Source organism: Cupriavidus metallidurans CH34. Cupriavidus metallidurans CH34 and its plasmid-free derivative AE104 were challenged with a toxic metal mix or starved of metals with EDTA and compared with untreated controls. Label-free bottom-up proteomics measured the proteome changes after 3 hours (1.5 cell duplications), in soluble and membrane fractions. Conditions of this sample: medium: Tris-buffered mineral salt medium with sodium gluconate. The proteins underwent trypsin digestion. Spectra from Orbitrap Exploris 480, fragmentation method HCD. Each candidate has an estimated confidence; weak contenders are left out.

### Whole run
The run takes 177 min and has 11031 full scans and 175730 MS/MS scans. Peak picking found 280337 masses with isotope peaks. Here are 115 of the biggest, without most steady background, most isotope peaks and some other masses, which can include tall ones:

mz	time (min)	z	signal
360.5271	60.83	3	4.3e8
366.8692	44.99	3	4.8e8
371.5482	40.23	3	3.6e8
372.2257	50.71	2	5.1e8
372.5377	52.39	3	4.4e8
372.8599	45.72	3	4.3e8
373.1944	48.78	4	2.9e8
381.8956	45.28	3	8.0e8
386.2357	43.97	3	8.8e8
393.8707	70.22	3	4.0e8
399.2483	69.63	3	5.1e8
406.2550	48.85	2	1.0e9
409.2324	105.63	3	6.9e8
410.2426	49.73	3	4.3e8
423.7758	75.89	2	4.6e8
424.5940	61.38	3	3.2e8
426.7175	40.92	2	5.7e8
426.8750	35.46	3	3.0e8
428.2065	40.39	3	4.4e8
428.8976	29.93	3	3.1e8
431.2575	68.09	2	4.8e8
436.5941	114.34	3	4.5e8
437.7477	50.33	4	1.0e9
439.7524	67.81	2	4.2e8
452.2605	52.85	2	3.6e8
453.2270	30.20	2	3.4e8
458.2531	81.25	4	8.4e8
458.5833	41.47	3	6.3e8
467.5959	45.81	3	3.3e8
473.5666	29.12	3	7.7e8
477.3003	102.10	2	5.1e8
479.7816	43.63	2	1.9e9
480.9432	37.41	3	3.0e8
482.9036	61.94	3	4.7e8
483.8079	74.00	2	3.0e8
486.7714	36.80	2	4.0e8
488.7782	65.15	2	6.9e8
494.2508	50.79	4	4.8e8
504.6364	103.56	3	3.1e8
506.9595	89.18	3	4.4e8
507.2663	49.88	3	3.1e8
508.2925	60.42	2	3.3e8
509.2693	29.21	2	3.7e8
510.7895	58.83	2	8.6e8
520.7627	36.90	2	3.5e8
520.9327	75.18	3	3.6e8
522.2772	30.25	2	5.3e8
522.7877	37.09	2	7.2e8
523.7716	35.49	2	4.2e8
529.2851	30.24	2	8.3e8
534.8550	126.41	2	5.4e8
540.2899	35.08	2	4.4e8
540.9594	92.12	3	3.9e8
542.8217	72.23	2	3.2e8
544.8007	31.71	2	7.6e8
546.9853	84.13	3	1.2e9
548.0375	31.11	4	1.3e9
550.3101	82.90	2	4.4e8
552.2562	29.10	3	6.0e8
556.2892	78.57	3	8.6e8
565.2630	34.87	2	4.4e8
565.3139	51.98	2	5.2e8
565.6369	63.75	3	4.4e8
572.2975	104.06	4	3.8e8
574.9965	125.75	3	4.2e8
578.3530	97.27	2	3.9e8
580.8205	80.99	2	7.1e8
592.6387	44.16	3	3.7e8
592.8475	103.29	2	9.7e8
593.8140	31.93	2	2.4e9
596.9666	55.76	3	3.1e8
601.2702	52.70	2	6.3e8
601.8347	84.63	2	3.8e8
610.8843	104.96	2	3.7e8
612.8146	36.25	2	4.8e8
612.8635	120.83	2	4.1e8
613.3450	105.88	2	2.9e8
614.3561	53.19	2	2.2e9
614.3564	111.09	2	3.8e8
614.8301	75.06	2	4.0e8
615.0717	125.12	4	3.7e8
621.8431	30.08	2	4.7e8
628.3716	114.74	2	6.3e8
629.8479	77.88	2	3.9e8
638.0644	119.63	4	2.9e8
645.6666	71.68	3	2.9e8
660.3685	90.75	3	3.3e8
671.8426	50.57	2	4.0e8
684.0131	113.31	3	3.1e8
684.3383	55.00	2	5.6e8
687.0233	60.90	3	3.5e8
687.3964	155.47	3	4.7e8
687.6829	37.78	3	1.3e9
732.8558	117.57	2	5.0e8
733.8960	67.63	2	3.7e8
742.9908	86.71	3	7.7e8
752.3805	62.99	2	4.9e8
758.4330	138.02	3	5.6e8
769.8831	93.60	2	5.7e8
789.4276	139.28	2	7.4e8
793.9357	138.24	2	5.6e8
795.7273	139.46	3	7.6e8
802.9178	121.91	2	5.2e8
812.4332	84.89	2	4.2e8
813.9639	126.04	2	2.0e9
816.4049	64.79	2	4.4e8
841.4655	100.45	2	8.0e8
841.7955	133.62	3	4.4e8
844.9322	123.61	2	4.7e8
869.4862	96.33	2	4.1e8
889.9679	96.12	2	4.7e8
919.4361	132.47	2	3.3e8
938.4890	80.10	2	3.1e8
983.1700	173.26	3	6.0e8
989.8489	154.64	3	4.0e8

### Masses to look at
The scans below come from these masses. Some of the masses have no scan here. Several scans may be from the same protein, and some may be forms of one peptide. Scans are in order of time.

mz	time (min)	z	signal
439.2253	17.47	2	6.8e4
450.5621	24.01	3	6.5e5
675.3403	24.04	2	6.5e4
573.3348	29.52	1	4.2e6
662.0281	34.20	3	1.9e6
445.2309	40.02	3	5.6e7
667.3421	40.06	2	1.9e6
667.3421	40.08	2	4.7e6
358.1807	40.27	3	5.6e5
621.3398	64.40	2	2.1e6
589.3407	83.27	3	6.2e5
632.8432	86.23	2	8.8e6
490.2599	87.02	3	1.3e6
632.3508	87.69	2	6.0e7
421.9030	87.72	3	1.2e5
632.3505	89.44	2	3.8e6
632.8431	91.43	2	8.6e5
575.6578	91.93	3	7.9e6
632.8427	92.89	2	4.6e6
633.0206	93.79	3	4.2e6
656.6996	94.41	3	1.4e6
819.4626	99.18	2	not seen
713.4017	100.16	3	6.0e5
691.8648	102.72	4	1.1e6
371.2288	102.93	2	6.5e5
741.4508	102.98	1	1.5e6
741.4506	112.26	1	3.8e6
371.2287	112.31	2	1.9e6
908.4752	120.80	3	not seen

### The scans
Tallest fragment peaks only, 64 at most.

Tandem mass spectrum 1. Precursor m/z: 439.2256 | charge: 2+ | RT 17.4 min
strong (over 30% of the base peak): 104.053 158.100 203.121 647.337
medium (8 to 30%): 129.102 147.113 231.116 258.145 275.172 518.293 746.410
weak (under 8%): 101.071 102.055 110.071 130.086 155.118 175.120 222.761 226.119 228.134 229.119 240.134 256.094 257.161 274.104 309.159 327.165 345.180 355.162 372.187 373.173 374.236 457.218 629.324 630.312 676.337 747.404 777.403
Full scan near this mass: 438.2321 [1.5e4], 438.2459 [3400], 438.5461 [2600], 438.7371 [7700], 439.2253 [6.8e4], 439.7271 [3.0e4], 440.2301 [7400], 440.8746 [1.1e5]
Candidate sequences:
1. MVEGSVQK - very high
Source protein: Elongation factor Ts (tsf, Q1LNF7)
Matched peaks: 203.121 [a2], 104.053 [immonium M], 647.337 [y6], 129.102 [y1-H2O], 258.145 [y2-NH3], 275.172 [y2], 518.293 [y5], 746.410 [y7], 231.116 [b2], 147.113 [y1], 257.161 [y2-H2O], 629.324 [y6-H2O], 274.104 [internal-EGS], 130.086 [y1-NH3], 256.094 [internal-EGS-H2O], 228.134 [internal-VQ], 374.236 [y3], 101.071 [immonium Q], 630.312 [y6-NH3], 102.055 [immonium E], 373.173 [internal-VEGS], 372.187 [internal-GSVQ], 229.119 [internal-VE]

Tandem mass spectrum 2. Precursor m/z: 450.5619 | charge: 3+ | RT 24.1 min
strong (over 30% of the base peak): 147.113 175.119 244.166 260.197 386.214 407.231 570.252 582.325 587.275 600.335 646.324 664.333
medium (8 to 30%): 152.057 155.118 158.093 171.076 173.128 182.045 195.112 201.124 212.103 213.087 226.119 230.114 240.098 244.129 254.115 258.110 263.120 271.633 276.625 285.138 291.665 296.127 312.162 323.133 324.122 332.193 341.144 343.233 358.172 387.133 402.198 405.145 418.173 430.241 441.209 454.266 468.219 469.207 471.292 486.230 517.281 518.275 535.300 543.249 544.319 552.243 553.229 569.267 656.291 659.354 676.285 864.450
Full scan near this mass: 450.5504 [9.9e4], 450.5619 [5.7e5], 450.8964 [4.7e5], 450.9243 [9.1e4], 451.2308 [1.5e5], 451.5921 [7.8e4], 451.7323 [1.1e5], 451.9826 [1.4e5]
Candidate sequences:
1. NDKQTVEQM[Oxidation]LK - very high
Source protein: Elongation factor Ts (tsf, Q1LNF7)
Matched peaks: 147.113 [y1], 664.333 [y5], 600.335 [y5-CH4SO], 646.324 [y5-H2O], 587.275 [b5], 407.231 [y3], 570.252 [b5-NH3], 260.197 [y2], 569.267 [b5-H2O], 341.144 [b3-NH3], 387.133 [internal-EQM[Oxidation]-H2O], 468.219 [b4-H2O], 486.230 [b4], 517.281 [y4-H2O], 343.233 [y3-CH4SO], 358.172 [b3], 471.292 [y4-CH4SO], 171.076 [b3-NH3^2], 469.207 [b4-NH3], 285.138 [b5-H2O^2], 405.145 [internal-EQM[Oxidation]], 864.450 [y7]

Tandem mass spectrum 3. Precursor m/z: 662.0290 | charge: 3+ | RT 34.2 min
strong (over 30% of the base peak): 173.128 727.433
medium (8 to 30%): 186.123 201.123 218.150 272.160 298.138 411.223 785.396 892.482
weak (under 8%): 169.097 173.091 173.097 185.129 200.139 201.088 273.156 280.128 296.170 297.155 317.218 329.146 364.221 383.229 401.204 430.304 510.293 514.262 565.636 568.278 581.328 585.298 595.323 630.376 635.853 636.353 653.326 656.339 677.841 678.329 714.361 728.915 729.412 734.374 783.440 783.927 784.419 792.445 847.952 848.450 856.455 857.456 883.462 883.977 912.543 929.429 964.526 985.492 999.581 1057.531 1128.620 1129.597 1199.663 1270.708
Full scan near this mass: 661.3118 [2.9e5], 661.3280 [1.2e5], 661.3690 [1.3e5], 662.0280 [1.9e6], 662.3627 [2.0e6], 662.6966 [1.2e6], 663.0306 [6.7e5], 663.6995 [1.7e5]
Candidate sequences:
1. SIAEQK[Carbamidomethyl]AAESGKPAEIVAK - moderate
Source protein: Elongation factor Ts (tsf, Q1LNF7), if the peptide is right
Matched peaks: 173.128 [a2], 727.433 [y7], 201.123 [b2], 218.150 [y2], 892.482 [y17^2], 186.123 [internal-GK], 298.138 [internal-PAE], 411.223 [internal-PAEI], 272.160 [b3], 169.097 [internal-PA], 317.218 [y3], 201.088 [internal-AE], 999.581 [y10], 1270.708 [y13], 510.293 [internal-PAEIV], 280.128 [internal-PAE-H2O], 595.323 [y17^3], 364.221 [y7^2], 1199.663 [y12], 430.304 [y4], 783.927 [y15-NH3^2], 200.139 [y2-H2O], 581.328 [internal-PAEIVA], 856.455 [b8], 912.543 [y9], 985.492 [b9], 329.146 [internal-AEQ], 783.440 [y15-H2O^2], 630.376 [y6], 1128.620 [y11], 848.450 [y16-NH3^2], 636.353 [y13^2+i], 173.091 [internal-AE-CO], 677.841 [b13^2], 273.156 [internal-SGK], 792.445 [y15^2], 635.853 [y13^2], 401.204 [b4], 883.977 [b17^2], 883.462 [y17-H2O^2], 185.129 [internal-IA], 514.262 [internal-AEQK[Carbamidomethyl]], 847.952 [y16-H2O^2]

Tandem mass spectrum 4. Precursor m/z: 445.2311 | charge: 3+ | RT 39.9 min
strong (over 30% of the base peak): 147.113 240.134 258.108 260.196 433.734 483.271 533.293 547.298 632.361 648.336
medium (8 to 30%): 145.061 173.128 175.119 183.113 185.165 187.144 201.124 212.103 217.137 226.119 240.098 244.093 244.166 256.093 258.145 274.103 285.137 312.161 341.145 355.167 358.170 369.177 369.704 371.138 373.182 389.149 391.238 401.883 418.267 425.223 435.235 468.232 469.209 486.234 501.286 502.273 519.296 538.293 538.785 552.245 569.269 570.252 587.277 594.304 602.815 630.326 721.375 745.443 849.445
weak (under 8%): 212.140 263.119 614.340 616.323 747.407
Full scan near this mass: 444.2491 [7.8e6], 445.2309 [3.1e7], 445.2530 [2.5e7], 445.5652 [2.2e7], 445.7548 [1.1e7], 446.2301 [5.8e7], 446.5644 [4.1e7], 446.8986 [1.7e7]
Compared with scan 2, this peptide measures about 15.99 Da lighter. The peaks in common include that scan's b3, b4, b5, y1 and y2. Shifted by that mass: scan 2's y3 to 391.238, y5 to 648.336.
Candidate sequences:
1. NDKQTVEQMLK - very high
Source protein: Elongation factor Ts (tsf, Q1LNF7)
Matched peaks: 147.113 [y1], 648.336 [y5], 260.196 [y2], 630.326 [y5-H2O], 587.277 [b5], 371.138 [internal-EQM-H2O], 391.238 [y3], 389.149 [internal-EQM], 570.252 [b5-NH3], 502.273 [y4-NH3], 569.269 [b5-H2O], 486.234 [b4], 519.296 [y4], 501.286 [y4-H2O], 285.137 [b5-H2O^2], 341.145 [b3-NH3], 469.209 [b4-NH3], 358.170 [b3], 747.407 [y6]

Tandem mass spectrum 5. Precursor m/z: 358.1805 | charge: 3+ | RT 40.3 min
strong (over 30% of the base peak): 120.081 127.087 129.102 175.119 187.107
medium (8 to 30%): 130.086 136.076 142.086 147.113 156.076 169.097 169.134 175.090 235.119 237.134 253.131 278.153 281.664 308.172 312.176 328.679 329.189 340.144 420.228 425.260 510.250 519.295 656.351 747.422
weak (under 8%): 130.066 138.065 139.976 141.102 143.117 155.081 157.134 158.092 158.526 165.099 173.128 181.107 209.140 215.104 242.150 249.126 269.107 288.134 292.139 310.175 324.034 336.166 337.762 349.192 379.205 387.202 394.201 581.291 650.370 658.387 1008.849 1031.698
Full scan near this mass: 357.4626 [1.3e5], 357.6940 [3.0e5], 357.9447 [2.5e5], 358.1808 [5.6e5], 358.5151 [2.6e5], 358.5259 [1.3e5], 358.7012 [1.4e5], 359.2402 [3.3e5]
Candidate sequences:
1. DVAMHVAAMK - very high
Source protein: Elongation factor Ts (tsf, Q1LNF7)
Matched peaks: 187.107 [a2], 129.102 [y1-H2O], 147.113 [y1], 130.086 [y1-NH3], 328.679 [y6^2], 340.144 [internal-AMH], 420.228 [y4], 519.295 [y5], 308.172 [internal-HVA], 656.351 [y6], 278.153 [y2], 379.205 [internal-HVAA], 242.150 [internal-VAA], 349.192 [y3], 215.104 [b2], 394.201 [y7^2]

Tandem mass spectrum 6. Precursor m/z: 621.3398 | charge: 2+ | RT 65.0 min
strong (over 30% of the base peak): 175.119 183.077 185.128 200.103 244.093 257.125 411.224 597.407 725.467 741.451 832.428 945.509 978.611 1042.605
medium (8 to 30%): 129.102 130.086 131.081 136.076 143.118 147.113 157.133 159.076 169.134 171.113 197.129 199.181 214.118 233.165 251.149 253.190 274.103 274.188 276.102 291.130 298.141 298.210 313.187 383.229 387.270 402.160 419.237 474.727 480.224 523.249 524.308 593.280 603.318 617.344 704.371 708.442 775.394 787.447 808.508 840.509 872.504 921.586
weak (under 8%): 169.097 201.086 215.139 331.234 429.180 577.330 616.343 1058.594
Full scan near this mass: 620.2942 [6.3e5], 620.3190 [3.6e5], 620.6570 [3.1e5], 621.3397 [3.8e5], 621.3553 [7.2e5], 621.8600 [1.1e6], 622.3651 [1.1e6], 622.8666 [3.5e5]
Candidate sequences:
1. SADQVPAELIAK - moderate
Source protein: Elongation factor Ts (tsf, Q1LNF7), if the peptide is right
Matched peaks: 741.451 [y7], 159.076 [b2], 129.102 [y1-H2O], 131.081 [a2], 274.103 [b3], 147.113 [y1], 402.160 [b4], 840.509 [y8], 130.086 [y1-NH3], 331.234 [y3]

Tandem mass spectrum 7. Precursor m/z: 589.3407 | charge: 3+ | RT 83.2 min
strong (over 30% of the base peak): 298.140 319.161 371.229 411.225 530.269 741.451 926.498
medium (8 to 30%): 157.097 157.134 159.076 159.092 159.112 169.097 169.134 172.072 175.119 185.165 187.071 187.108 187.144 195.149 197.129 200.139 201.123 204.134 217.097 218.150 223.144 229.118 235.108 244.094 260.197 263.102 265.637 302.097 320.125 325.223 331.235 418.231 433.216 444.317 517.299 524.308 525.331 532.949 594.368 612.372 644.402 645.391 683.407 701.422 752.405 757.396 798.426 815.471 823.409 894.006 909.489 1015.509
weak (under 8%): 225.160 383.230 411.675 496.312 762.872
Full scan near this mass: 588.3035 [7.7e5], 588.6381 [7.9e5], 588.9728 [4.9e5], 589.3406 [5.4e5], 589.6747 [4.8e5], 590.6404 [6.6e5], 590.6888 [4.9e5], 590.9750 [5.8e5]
Candidate sequences:
1. KPVSLSADQVPAELIAK - very high
Source protein: Elongation factor Ts (tsf, Q1LNF7)
Matched peaks: 741.451 [y7], 926.498 [b9], 371.229 [y7^2], 411.225 [internal-PAEL], 298.140 [internal-PAE], 798.426 [b8], 683.407 [b7], 524.308 [internal-PAELI], 201.123 [y2-NH3], 218.150 [y2], 331.235 [y3], 444.317 [y4], 644.402 [y6], 612.372 [b6], 200.139 [y2-H2O], 325.223 [b3]

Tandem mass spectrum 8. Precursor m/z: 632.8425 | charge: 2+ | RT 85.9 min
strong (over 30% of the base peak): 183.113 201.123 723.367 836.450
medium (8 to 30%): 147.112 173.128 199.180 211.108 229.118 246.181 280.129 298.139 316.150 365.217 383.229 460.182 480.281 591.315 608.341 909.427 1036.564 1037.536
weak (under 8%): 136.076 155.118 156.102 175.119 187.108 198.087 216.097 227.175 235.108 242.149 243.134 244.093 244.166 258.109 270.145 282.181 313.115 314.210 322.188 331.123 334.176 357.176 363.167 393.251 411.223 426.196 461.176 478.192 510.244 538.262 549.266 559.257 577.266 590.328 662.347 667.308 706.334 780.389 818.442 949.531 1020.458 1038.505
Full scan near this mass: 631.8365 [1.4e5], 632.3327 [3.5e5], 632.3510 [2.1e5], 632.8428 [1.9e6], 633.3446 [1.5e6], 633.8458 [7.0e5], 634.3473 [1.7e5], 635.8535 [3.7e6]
Candidate sequences:
1. EVSLLN[Deamidated]QSFVK - very high
Source protein: Elongation factor Ts (tsf, Q1LNF7)
Matched peaks: 201.123 [a2], 723.367 [y6], 836.450 [y7], 1036.564 [y9], 298.139 [b3-H2O], 608.341 [y5], 480.281 [y4], 229.118 [b2], 199.180 [internal-LL-CO], 147.112 [y1], 211.108 [b2-H2O], 246.181 [y2], 591.315 [y5-NH3], 316.150 [b3], 411.223 [b4-H2O], 393.251 [y3], 244.093 [internal-N[Deamidated]Q], 313.115 [internal-N[Deamidated]QS-H2O], 331.123 [internal-N[Deamidated]QS], 235.108 [internal-SF], 949.531 [y8], 590.328 [y5-H2O], 818.442 [y7-H2O], 198.087 [internal-QS-H2O], 216.097 [internal-QS], 706.334 [y6-NH3], 227.175 [internal-LL], 478.192 [internal-N[Deamidated]QSF], 187.108 [internal-VS], 363.167 [internal-QSF], 357.176 [internal-LN[Deamidated]Q], 334.176 [internal-SFV], 314.210 [internal-SLL]

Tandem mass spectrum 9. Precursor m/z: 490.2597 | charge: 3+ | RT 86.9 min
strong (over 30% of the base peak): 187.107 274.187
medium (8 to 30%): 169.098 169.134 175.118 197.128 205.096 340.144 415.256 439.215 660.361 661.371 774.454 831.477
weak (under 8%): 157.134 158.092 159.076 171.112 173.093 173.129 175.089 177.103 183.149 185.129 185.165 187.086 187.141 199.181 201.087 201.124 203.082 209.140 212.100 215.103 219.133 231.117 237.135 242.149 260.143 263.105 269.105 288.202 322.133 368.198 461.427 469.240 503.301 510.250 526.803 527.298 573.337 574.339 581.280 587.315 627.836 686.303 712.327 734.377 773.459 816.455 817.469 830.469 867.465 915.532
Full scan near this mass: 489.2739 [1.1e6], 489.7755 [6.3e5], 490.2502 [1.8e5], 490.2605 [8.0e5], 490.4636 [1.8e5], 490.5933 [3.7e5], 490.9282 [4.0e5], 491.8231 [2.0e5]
Against scan 5, this peptide measures about 396.24 Da heavier. Shared peaks include that scan's b2. Moved by the same mass, divided by the ion's charge: scan 5's y4 to 816.455 (y8 here), y5 to 915.532 (y9 here), y6^2 to 526.803 (y10^2 here).
Candidate sequences:
1. DVAMHVAAMKPVSL - moderate
Source protein: Elongation factor Ts (tsf, Q1LNF7), if the peptide is right
Matched peaks: 187.107 [a2], 340.144 [internal-AMH], 439.215 [internal-VAMH], 415.256 [y4], 816.455 [y8], 215.103 [b2], 201.124 [y2-H2O], 219.133 [y2], 242.149 [internal-VAA], 627.836 [y12^2], 526.803 [y10^2], 915.532 [y9]

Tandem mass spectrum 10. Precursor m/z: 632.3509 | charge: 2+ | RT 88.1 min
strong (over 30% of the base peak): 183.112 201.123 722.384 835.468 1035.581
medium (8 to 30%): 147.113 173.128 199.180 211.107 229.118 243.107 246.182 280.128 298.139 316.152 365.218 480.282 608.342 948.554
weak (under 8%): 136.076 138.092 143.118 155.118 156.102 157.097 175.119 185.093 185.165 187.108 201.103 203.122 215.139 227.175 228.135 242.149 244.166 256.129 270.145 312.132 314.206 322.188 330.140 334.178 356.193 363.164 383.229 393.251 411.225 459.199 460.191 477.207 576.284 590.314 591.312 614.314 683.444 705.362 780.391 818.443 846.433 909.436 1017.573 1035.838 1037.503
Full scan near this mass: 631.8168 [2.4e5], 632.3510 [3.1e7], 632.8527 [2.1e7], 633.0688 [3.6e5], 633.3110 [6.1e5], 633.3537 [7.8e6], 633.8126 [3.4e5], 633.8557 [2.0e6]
Against scan 8, this peptide measures about 0.98 Da lighter. Shared peaks include that scan's b2, b3, y1, y2, y3, y4 and y5. Shifted by that mass: scan 8's y6 to 722.384, y7 to 835.468, y8 to 948.554, y9 to 1035.581.
Candidate sequences:
1. EVSLLNQSFVK - very high
Source protein: Elongation factor Ts (tsf, Q1LNF7)
Matched peaks: 201.123 [a2], 722.384 [y6], 835.468 [y7], 1035.581 [y9], 298.139 [b3-H2O], 147.113 [y1], 211.107 [b2-H2O], 229.118 [b2], 480.282 [y4], 199.180 [internal-LL-CO], 608.342 [y5], 246.182 [y2], 243.107 [internal-NQ], 948.554 [y8], 316.152 [b3], 411.225 [b4-H2O], 705.362 [y6-NH3], 393.251 [y3], 228.135 [internal-LN], 591.312 [y5-NH3], 227.175 [internal-LL], 330.140 [internal-NQS], 312.132 [internal-NQS-H2O], 818.443 [y7-NH3], 356.193 [internal-LNQ], 363.164 [internal-QSF], 477.207 [internal-NQSF], 187.108 [internal-VS], 334.178 [internal-SFV], 1017.573 [y9-H2O], 314.206 [internal-SLL]

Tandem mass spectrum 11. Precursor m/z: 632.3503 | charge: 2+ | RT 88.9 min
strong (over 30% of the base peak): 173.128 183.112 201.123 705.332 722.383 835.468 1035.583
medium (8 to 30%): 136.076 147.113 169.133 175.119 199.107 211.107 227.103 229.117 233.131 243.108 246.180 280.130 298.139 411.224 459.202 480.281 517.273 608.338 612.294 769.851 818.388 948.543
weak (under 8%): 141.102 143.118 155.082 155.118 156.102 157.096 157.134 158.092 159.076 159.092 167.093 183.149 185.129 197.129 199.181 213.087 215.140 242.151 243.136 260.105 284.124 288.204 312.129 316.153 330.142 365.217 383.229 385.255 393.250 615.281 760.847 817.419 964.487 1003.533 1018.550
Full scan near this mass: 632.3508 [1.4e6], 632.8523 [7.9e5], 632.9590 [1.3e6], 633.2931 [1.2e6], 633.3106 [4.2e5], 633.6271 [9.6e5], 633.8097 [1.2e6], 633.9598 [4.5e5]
Same precursor as scan 10. Shared peaks include that scan's y2, y3, y4, y5, y6, y7, y8 and y9.
Candidate sequences:
1. EVSLLNQSFVK - very high
Source protein: Elongation factor Ts (tsf, Q1LNF7)
Matched peaks: 201.123 [a2], 835.468 [y7], 722.383 [y6], 1035.583 [y9], 298.139 [b3-H2O], 147.113 [y1], 229.117 [b2], 480.281 [y4], 211.107 [b2-H2O], 246.180 [y2], 411.224 [b4-H2O], 243.108 [internal-NQ], 608.338 [y5], 948.543 [y8], 393.250 [y3], 316.153 [b3], 330.142 [internal-NQS], 312.129 [internal-NQS-H2O], 1018.550 [y9-NH3]

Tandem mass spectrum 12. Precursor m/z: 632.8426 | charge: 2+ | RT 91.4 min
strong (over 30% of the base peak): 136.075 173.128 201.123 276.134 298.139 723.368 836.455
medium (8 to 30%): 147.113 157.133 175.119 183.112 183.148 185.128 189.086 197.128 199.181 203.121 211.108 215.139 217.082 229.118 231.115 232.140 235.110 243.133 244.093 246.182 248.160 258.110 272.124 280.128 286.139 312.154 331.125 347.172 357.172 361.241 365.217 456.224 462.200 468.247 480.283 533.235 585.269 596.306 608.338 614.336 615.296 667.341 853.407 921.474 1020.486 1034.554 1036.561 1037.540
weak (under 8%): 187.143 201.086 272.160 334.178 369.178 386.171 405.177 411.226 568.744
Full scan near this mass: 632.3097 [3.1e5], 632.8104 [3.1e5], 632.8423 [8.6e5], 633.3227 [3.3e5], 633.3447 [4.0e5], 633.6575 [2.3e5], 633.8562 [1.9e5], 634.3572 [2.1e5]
Same precursor as scan 8, but 6 min later. Shared peaks include scan 8's b2, y1, y2, y4, y5, y6, y7 and y9.
Candidate sequences:
1. EVSLLN[Deamidated]QSFVK - very high
Source protein: Elongation factor Ts (tsf, Q1LNF7)
Matched peaks: 201.123 [a2], 723.368 [y6], 836.455 [y7], 298.139 [b3-H2O], 147.113 [y1], 1036.561 [y9], 480.283 [y4], 608.338 [y5], 229.118 [b2], 211.108 [b2-H2O], 246.182 [y2], 331.125 [internal-N[Deamidated]QS], 411.226 [b4-H2O], 334.178 [internal-SFV]

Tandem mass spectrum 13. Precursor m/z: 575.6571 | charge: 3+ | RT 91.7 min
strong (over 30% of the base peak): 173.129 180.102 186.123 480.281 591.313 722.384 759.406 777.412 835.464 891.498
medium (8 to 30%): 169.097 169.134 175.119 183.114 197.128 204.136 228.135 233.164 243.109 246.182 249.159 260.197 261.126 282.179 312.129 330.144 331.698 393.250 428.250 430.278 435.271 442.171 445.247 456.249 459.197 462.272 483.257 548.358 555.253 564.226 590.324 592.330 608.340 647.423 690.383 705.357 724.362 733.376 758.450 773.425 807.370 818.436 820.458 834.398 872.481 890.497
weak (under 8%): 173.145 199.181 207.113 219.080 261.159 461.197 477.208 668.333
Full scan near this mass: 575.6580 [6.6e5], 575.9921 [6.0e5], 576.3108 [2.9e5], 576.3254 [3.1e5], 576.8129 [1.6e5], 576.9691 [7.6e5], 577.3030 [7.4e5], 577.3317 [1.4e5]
Candidate sequences:
1. [Carbamidomethyl]-YLKEVSLLNQSFVK - low
2. YLK[Carbamidomethyl]EVSLLNQSFVK - very low
Localization is not certain.
Source protein: Elongation factor Ts (tsf, Q1LNF7), if the peptide is right
Matched peaks (top candidate): 722.384 [y6], 835.464 [y7], 591.313 [b4], 759.406 [b6-H2O], 777.412 [b6], 480.281 [y4], 690.383 [b5], 608.340 [y5], 243.109 [internal-NQ], 330.144 [internal-NQS], 393.250 [y3], 705.357 [y6-NH3], 312.129 [internal-NQS-H2O], 246.182 [y2], 872.481 [b7-H2O], 228.135 [internal-LN], 462.272 [b3], 890.497 [b7], 197.128 [y3^2], 428.250 [internal-SLLN], 590.324 [y5-H2O], 445.247 [b3-NH3], 818.436 [y7-NH3], 477.208 [internal-NQSF]

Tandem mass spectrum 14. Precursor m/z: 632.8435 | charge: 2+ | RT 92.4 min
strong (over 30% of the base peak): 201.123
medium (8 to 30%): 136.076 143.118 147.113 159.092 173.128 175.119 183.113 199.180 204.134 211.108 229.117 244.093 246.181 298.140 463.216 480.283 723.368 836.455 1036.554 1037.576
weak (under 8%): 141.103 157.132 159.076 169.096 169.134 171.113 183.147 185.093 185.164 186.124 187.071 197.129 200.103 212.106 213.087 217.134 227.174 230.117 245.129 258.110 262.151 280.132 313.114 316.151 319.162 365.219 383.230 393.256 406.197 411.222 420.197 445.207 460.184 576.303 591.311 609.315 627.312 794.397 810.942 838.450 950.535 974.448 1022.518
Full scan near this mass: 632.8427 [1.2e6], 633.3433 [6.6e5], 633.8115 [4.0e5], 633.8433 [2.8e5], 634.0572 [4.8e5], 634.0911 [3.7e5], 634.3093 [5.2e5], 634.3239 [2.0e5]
The same precursor as scan 12. Recurring here: scan 12's b2, y1, y2, y4, y6, y7 and y9.
Candidate sequences:
1. EVSLLN[Deamidated]QSFVK - moderate
2. EVSLLNQ[Deamidated]SFVK - very low
Localization is not certain.
Source protein: Elongation factor Ts (tsf, Q1LNF7)
Matched peaks (top candidate): 201.123 [a2], 836.455 [y7], 147.113 [y1], 723.368 [y6], 1036.554 [y9], 298.140 [b3-H2O], 229.117 [b2], 480.283 [y4], 199.180 [internal-LL-CO], 244.093 [internal-N[Deamidated]Q], 211.108 [b2-H2O], 246.181 [y2], 411.222 [b4-H2O], 591.311 [y5-NH3], 316.151 [b3], 393.256 [y3], 227.174 [internal-LL]

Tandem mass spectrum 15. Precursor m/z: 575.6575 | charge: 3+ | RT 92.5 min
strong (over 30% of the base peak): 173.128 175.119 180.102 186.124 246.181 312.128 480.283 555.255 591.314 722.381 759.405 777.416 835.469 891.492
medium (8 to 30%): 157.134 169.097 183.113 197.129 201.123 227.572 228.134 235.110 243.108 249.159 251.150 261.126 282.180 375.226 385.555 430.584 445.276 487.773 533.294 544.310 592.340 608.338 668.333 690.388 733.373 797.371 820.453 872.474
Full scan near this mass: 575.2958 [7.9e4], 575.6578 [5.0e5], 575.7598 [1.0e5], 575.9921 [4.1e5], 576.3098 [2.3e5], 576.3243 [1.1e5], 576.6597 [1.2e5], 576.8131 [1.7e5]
Candidate sequences:
1. [Carbamidomethyl]-YLKEVSLLNQSFVK - low
2. YLK[Carbamidomethyl]EVSLLNQSFVK - very low
Localization is not certain.
Source protein: Elongation factor Ts (tsf, Q1LNF7), if the peptide is right
Matched peaks (top candidate): 722.381 [y6], 835.469 [y7], 591.314 [b4], 759.405 [b6-H2O], 777.416 [b6], 480.283 [y4], 246.181 [y2], 608.338 [y5], 690.388 [b5], 197.129 [y3^2]

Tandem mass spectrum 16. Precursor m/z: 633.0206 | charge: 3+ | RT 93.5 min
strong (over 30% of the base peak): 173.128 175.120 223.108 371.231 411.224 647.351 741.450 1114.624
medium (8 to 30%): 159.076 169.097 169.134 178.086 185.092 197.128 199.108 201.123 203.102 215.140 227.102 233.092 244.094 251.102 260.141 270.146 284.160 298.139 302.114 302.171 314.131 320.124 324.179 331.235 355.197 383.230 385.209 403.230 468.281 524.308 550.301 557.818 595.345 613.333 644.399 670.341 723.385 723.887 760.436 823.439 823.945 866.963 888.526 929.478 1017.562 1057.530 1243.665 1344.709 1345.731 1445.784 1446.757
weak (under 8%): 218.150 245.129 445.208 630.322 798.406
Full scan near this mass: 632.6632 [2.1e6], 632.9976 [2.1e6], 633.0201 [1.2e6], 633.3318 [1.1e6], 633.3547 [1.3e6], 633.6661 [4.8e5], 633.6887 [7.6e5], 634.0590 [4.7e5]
Against scan 7, the neutral mass is about 131.04 Da heavier. Shared peaks include that scan's y2, y3, y6, y7 and y7^2. Moved by the same mass: scan 7's b8 to 929.478 (b9 here), b9 to 1057.530 (b10 here).
Candidate sequences:
1. MKPVSLSADQVPAELIAK - high
Source protein: Elongation factor Ts (tsf, Q1LNF7)
Matched peaks: 741.450 [y7], 371.231 [y7^2], 1057.530 [b10], 644.399 [y6], 201.123 [y2-NH3], 929.478 [b9], 260.141 [b2], 866.963 [b17-H2O^2], 331.235 [y3], 218.150 [y2]

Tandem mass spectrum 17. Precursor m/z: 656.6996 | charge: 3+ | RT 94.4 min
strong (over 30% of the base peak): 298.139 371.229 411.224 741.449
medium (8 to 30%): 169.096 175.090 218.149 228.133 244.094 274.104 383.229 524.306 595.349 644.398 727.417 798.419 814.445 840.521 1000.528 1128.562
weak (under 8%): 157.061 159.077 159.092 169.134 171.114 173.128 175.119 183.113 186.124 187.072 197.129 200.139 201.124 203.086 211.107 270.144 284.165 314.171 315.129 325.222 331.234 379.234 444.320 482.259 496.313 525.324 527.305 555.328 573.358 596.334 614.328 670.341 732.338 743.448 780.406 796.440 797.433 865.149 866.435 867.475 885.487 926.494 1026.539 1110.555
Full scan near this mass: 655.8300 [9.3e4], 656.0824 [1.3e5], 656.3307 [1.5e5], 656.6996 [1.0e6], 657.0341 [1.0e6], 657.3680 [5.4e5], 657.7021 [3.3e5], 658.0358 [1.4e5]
Against scan 16, the neutral mass is about 71.04 Da heavier. Shared peaks include scan 16's y2, y3, y6, y7 and y7^2. Shifted by that mass: that scan's b9 to 1000.528 (b10 here), b10 to 1128.562 (b11 here).
Candidate sequences:
1. AMKPVSLSADQVPAELIAK - very high
Source protein: Elongation factor Ts (tsf, Q1LNF7)
Matched peaks: 741.449 [y7], 411.224 [internal-PAEL], 298.139 [internal-PAE], 371.229 [y7^2], 524.306 [internal-PAELI], 244.094 [internal-DQ], 1128.562 [b11], 1000.528 [b10], 169.096 [internal-PA], 175.090 [a2], 727.417 [b7], 644.398 [y6], 228.133 [internal-QV], 274.104 [internal-SAD], 595.349 [internal-PAELIA], 840.521 [y8], 814.445 [b8], 218.149 [y2], 444.320 [y4], 159.077 [internal-SA], 203.086 [b2], 169.134 [internal-PV-CO], 331.234 [y3], 614.328 [b6], 187.072 [internal-AD], 527.305 [b5], 201.124 [y2-NH3], 573.358 [y5], 885.487 [b9], 596.334 [b6-H2O], 200.139 [y2-H2O], 314.171 [internal-AEL], 197.129 [internal-PV], 796.440 [b8-H2O], 867.475 [b9-H2O], 315.129 [internal-ADQ], 1110.555 [b11-H2O], 325.222 [internal-KPV], 797.433 [b8-NH3]

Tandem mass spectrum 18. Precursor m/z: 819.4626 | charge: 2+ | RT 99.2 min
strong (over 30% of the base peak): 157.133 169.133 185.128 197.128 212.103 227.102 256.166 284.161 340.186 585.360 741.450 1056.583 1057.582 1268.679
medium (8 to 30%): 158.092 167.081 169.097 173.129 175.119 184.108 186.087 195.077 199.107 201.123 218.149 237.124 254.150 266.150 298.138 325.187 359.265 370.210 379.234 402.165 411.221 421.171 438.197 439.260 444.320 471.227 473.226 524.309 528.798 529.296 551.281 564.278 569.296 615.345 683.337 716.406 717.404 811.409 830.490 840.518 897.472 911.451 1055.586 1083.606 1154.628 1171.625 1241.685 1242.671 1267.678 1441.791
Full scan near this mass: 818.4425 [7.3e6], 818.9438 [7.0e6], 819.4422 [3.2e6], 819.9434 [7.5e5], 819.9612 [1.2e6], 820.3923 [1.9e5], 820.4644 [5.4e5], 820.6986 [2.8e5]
Compared with scan 7, this peptide measures about 128.09 Da lighter. The peaks in common include scan 7's y2, y4 and y7. Shifted by that mass: scan 7's b3 to 197.128 (b2 here).
Candidate sequences:
1. PVSLSADQVPAELIAK - very high
Source protein: Elongation factor Ts (tsf, Q1LNF7)
Matched peaks: 169.133 [a2], 741.450 [y7], 284.161 [b3], 197.128 [b2], 256.166 [a3], 266.150 [b3-H2O], 411.221 [internal-PAEL], 298.138 [internal-PAE], 218.149 [y2], 1241.685 [y12], 524.309 [internal-PAELI], 325.187 [internal-QVP], 1083.606 [y10], 1441.791 [y14], 201.123 [y2-NH3], 897.472 [b9], 444.320 [y4], 840.518 [y8], 379.234 [b4-H2O], 402.165 [internal-SADQ]

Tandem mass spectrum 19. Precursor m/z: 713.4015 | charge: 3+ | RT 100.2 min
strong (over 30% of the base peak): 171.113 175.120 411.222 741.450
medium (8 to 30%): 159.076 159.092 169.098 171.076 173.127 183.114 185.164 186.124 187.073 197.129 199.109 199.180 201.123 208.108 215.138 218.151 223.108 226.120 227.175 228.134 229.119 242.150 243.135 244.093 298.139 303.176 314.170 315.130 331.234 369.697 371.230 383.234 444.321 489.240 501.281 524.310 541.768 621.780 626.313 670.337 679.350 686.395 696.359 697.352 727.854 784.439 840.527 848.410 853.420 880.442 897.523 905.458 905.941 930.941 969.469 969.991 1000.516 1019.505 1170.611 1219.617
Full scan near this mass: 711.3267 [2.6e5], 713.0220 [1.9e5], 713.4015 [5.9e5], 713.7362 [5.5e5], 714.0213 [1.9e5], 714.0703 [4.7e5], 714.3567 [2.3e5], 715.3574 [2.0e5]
Relative to scan 17, this peptide measures about 170.11 Da heavier. The peaks in common include scan 17's y2, y3, y4, y7, y7^2 and y8. Moved by the same mass: scan 17's b6 to 784.439 (b8 here), b7 to 897.523 (b9 here), b10 to 1170.611 (b12 here).
Candidate sequences:
1. VAAMKPVSLSADQVPAELIAK - very high
Source protein: Elongation factor Ts (tsf, Q1LNF7)
Matched peaks: 741.450 [y7], 171.113 [b2], 411.222 [internal-PAEL], 242.150 [b3], 298.139 [internal-PAE], 371.230 [y7^2], 524.310 [internal-PAELI], 501.281 [b5], 218.151 [y2], 840.527 [y8], 201.123 [y2-NH3], 1170.611 [b12], 444.321 [y4], 331.234 [y3], 897.523 [b9], 784.439 [b8], 315.130 [internal-ADQ], 314.170 [internal-AEL]

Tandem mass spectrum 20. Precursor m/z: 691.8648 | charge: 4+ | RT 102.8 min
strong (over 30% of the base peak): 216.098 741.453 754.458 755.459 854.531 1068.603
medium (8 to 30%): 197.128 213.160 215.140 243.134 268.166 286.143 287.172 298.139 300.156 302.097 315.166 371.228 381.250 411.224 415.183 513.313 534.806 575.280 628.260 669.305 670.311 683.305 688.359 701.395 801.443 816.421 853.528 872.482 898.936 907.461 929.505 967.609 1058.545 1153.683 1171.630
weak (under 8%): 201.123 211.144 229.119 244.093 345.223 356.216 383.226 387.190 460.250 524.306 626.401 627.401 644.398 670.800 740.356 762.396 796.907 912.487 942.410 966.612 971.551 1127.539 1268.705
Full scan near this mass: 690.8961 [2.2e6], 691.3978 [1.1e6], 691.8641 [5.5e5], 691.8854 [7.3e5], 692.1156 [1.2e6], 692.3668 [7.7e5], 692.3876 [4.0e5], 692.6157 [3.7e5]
Candidate sequences:
1. DVAM[Oxidation]HVAAMK[Carbamidomethyl]PVSLSADQVPAELIAK - very low
Source protein: Elongation factor Ts (tsf, Q1LNF7), if the peptide is right
Matched peaks: 741.453 [y7], 371.228 [y7^2], 286.143 [b3], 669.305 [b6], 898.936 [b17^2], 201.123 [y2-NH3], 644.398 [y6], 942.410 [b9], 1127.539 [b10], 796.907 [b15-H2O^2], 762.396 [b14^2]

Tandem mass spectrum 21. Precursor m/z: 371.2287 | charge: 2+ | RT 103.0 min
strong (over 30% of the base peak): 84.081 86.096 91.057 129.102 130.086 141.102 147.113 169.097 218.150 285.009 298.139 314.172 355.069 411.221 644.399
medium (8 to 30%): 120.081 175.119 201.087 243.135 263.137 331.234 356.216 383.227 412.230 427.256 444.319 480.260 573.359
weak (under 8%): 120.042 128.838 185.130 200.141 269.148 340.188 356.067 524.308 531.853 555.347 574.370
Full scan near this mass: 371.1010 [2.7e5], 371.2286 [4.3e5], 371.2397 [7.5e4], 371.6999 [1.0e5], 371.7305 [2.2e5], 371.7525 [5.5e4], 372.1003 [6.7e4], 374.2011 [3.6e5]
Against scan 7, this peptide measures about 1024.56 Da lighter. Shared peaks include that scan's y2, y3, y4 and y6.
Candidate sequences:
1. PAELIAK - very high
Source protein: Elongation factor Ts (tsf, Q1LNF7)
Matched peaks: 84.081 [immonium K-NH3], 86.096 [immonium L/I], 141.102 [a2], 147.113 [y1], 129.102 [y1-H2O], 130.086 [y1-NH3], 411.221 [b4], 218.150 [y2], 298.139 [b3], 314.172 [internal-AEL], 644.399 [y6], 169.097 [b2], 201.087 [internal-AE], 243.135 [internal-EL], 573.359 [y5], 331.234 [y3], 427.256 [internal-AELI], 383.227 [a4], 444.319 [y4], 356.216 [internal-ELI], 524.308 [b5], 185.130 [internal-IA], 555.347 [y5-H2O], 200.141 [y2-H2O]

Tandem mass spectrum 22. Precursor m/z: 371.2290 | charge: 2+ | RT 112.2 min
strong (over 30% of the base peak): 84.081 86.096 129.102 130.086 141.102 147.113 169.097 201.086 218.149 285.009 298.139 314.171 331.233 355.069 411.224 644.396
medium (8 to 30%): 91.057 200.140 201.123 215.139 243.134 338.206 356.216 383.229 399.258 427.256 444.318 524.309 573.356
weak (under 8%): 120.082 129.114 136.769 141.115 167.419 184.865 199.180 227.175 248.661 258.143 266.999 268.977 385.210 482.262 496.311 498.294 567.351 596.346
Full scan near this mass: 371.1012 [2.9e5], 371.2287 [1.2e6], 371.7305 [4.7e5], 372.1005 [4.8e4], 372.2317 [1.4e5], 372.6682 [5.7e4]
The same precursor as scan 21, but 9 min later. Shared peaks include scan 21's b4, b5, y1, y2, y3, y4, y5 and y6.
Candidate sequences:
1. PAELIAK - very high
Source protein: Elongation factor Ts (tsf, Q1LNF7)
Matched peaks: 141.102 [a2], 644.396 [y6], 314.171 [internal-AEL], 129.102 [y1-H2O], 218.149 [y2], 298.139 [b3], 86.096 [immonium L/I], 411.224 [b4], 130.086 [y1-NH3], 147.113 [y1], 169.097 [b2], 84.081 [immonium K-NH3], 201.086 [internal-AE], 331.233 [y3], 243.134 [internal-EL], 573.356 [y5], 444.318 [y4], 427.256 [internal-AELI], 200.140 [y2-H2O], 383.229 [a4], 201.123 [y2-NH3], 356.216 [internal-ELI], 215.139 [internal-EL-CO], 524.309 [b5], 338.206 [internal-ELI-H2O], 496.311 [a5], 199.180 [internal-LI-CO], 227.175 [internal-LI]

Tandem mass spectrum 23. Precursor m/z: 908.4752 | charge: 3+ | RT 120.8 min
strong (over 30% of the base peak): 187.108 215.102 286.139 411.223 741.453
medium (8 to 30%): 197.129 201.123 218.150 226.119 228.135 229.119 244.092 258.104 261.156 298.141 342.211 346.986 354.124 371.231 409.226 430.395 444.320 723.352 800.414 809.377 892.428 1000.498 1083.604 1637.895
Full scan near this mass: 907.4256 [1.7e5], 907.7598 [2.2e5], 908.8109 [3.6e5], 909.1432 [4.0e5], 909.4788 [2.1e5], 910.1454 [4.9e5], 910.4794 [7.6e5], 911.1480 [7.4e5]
Against scan 19, this peptide measures about 585.22 Da heavier. Recurring here: scan 19's y2, y4, y7 and y7^2.
Candidate sequences:
1. DVAM[Oxidation]HVAAM[Oxidation]KPVSLSADQVPAELIAK - high
Source protein: Elongation factor Ts (tsf, Q1LNF7)
Matched peaks: 741.453 [y7], 286.139 [b3], 187.108 [a2], 215.102 [b2], 411.223 [internal-PAEL], 1637.895 [y16], 371.231 [y7^2], 298.141 [internal-PAE], 1083.604 [y10], 244.092 [internal-DQ], 228.135 [internal-QV], 201.123 [y2-NH3], 218.150 [y2], 444.320 [y4], 197.129 [internal-PV]

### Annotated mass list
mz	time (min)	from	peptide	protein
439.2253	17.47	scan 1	MVEGSVQK	tsf
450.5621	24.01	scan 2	NDKQTVEQM[Oxidation]LK	tsf
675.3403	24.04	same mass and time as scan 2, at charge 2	NDKQTVEQM[Oxidation]LK	tsf
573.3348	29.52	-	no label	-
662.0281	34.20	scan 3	SIAEQK[Carbamidomethyl]AAESGKPAEIVAK (uncertain)	tsf, if the peptide is right
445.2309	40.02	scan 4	NDKQTVEQMLK	tsf
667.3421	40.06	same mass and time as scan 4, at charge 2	NDKQTVEQMLK	tsf
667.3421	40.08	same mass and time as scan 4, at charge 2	NDKQTVEQMLK	tsf
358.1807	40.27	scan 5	DVAMHVAAMK	tsf
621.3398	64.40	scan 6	SADQVPAELIAK (uncertain)	tsf, if the peptide is right
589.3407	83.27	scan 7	KPVSLSADQVPAELIAK	tsf
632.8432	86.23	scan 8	EVSLLN[Deamidated]QSFVK	tsf
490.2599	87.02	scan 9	DVAMHVAAMKPVSL (uncertain)	tsf, if the peptide is right
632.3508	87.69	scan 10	EVSLLNQSFVK	tsf
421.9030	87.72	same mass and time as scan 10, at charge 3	EVSLLNQSFVK	tsf
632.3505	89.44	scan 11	EVSLLNQSFVK	tsf
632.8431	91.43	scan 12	EVSLLN[Deamidated]QSFVK	tsf
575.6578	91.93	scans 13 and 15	[Carbamidomethyl]-YLKEVSLLNQSFVK (only a guess)	tsf, if the peptide is right
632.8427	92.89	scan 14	EVSLLN[Deamidated]QSFVK (site uncertain)	tsf
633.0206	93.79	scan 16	MKPVSLSADQVPAELIAK	tsf
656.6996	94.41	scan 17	AMKPVSLSADQVPAELIAK	tsf
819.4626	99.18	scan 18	PVSLSADQVPAELIAK	tsf
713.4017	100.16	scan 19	VAAMKPVSLSADQVPAELIAK	tsf
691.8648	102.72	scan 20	DVAM[Oxidation]HVAAMK[Carbamidomethyl]PVSLSADQVPAELIAK (only a guess)	tsf, if the peptide is right
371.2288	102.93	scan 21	PAELIAK	tsf
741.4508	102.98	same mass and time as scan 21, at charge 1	PAELIAK	tsf
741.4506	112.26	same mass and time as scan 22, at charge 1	PAELIAK	tsf
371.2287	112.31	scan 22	PAELIAK	tsf
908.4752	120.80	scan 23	DVAM[Oxidation]HVAAM[Oxidation]KPVSLSADQVPAELIAK	tsf

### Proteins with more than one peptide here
- Scans 1, 2, 4, 5, 7, 8, 10, 11, 12, 14, 16, 17, 18, 19, 21, 22 and 23: 11 peptides of Elongation factor Ts (tsf, Q1LNF7). These scans cover residues 174-199, 221-228 and 232-253 of its 292 residues. Scans 3, 6, 9, 13, 15 and 20 may belong here too.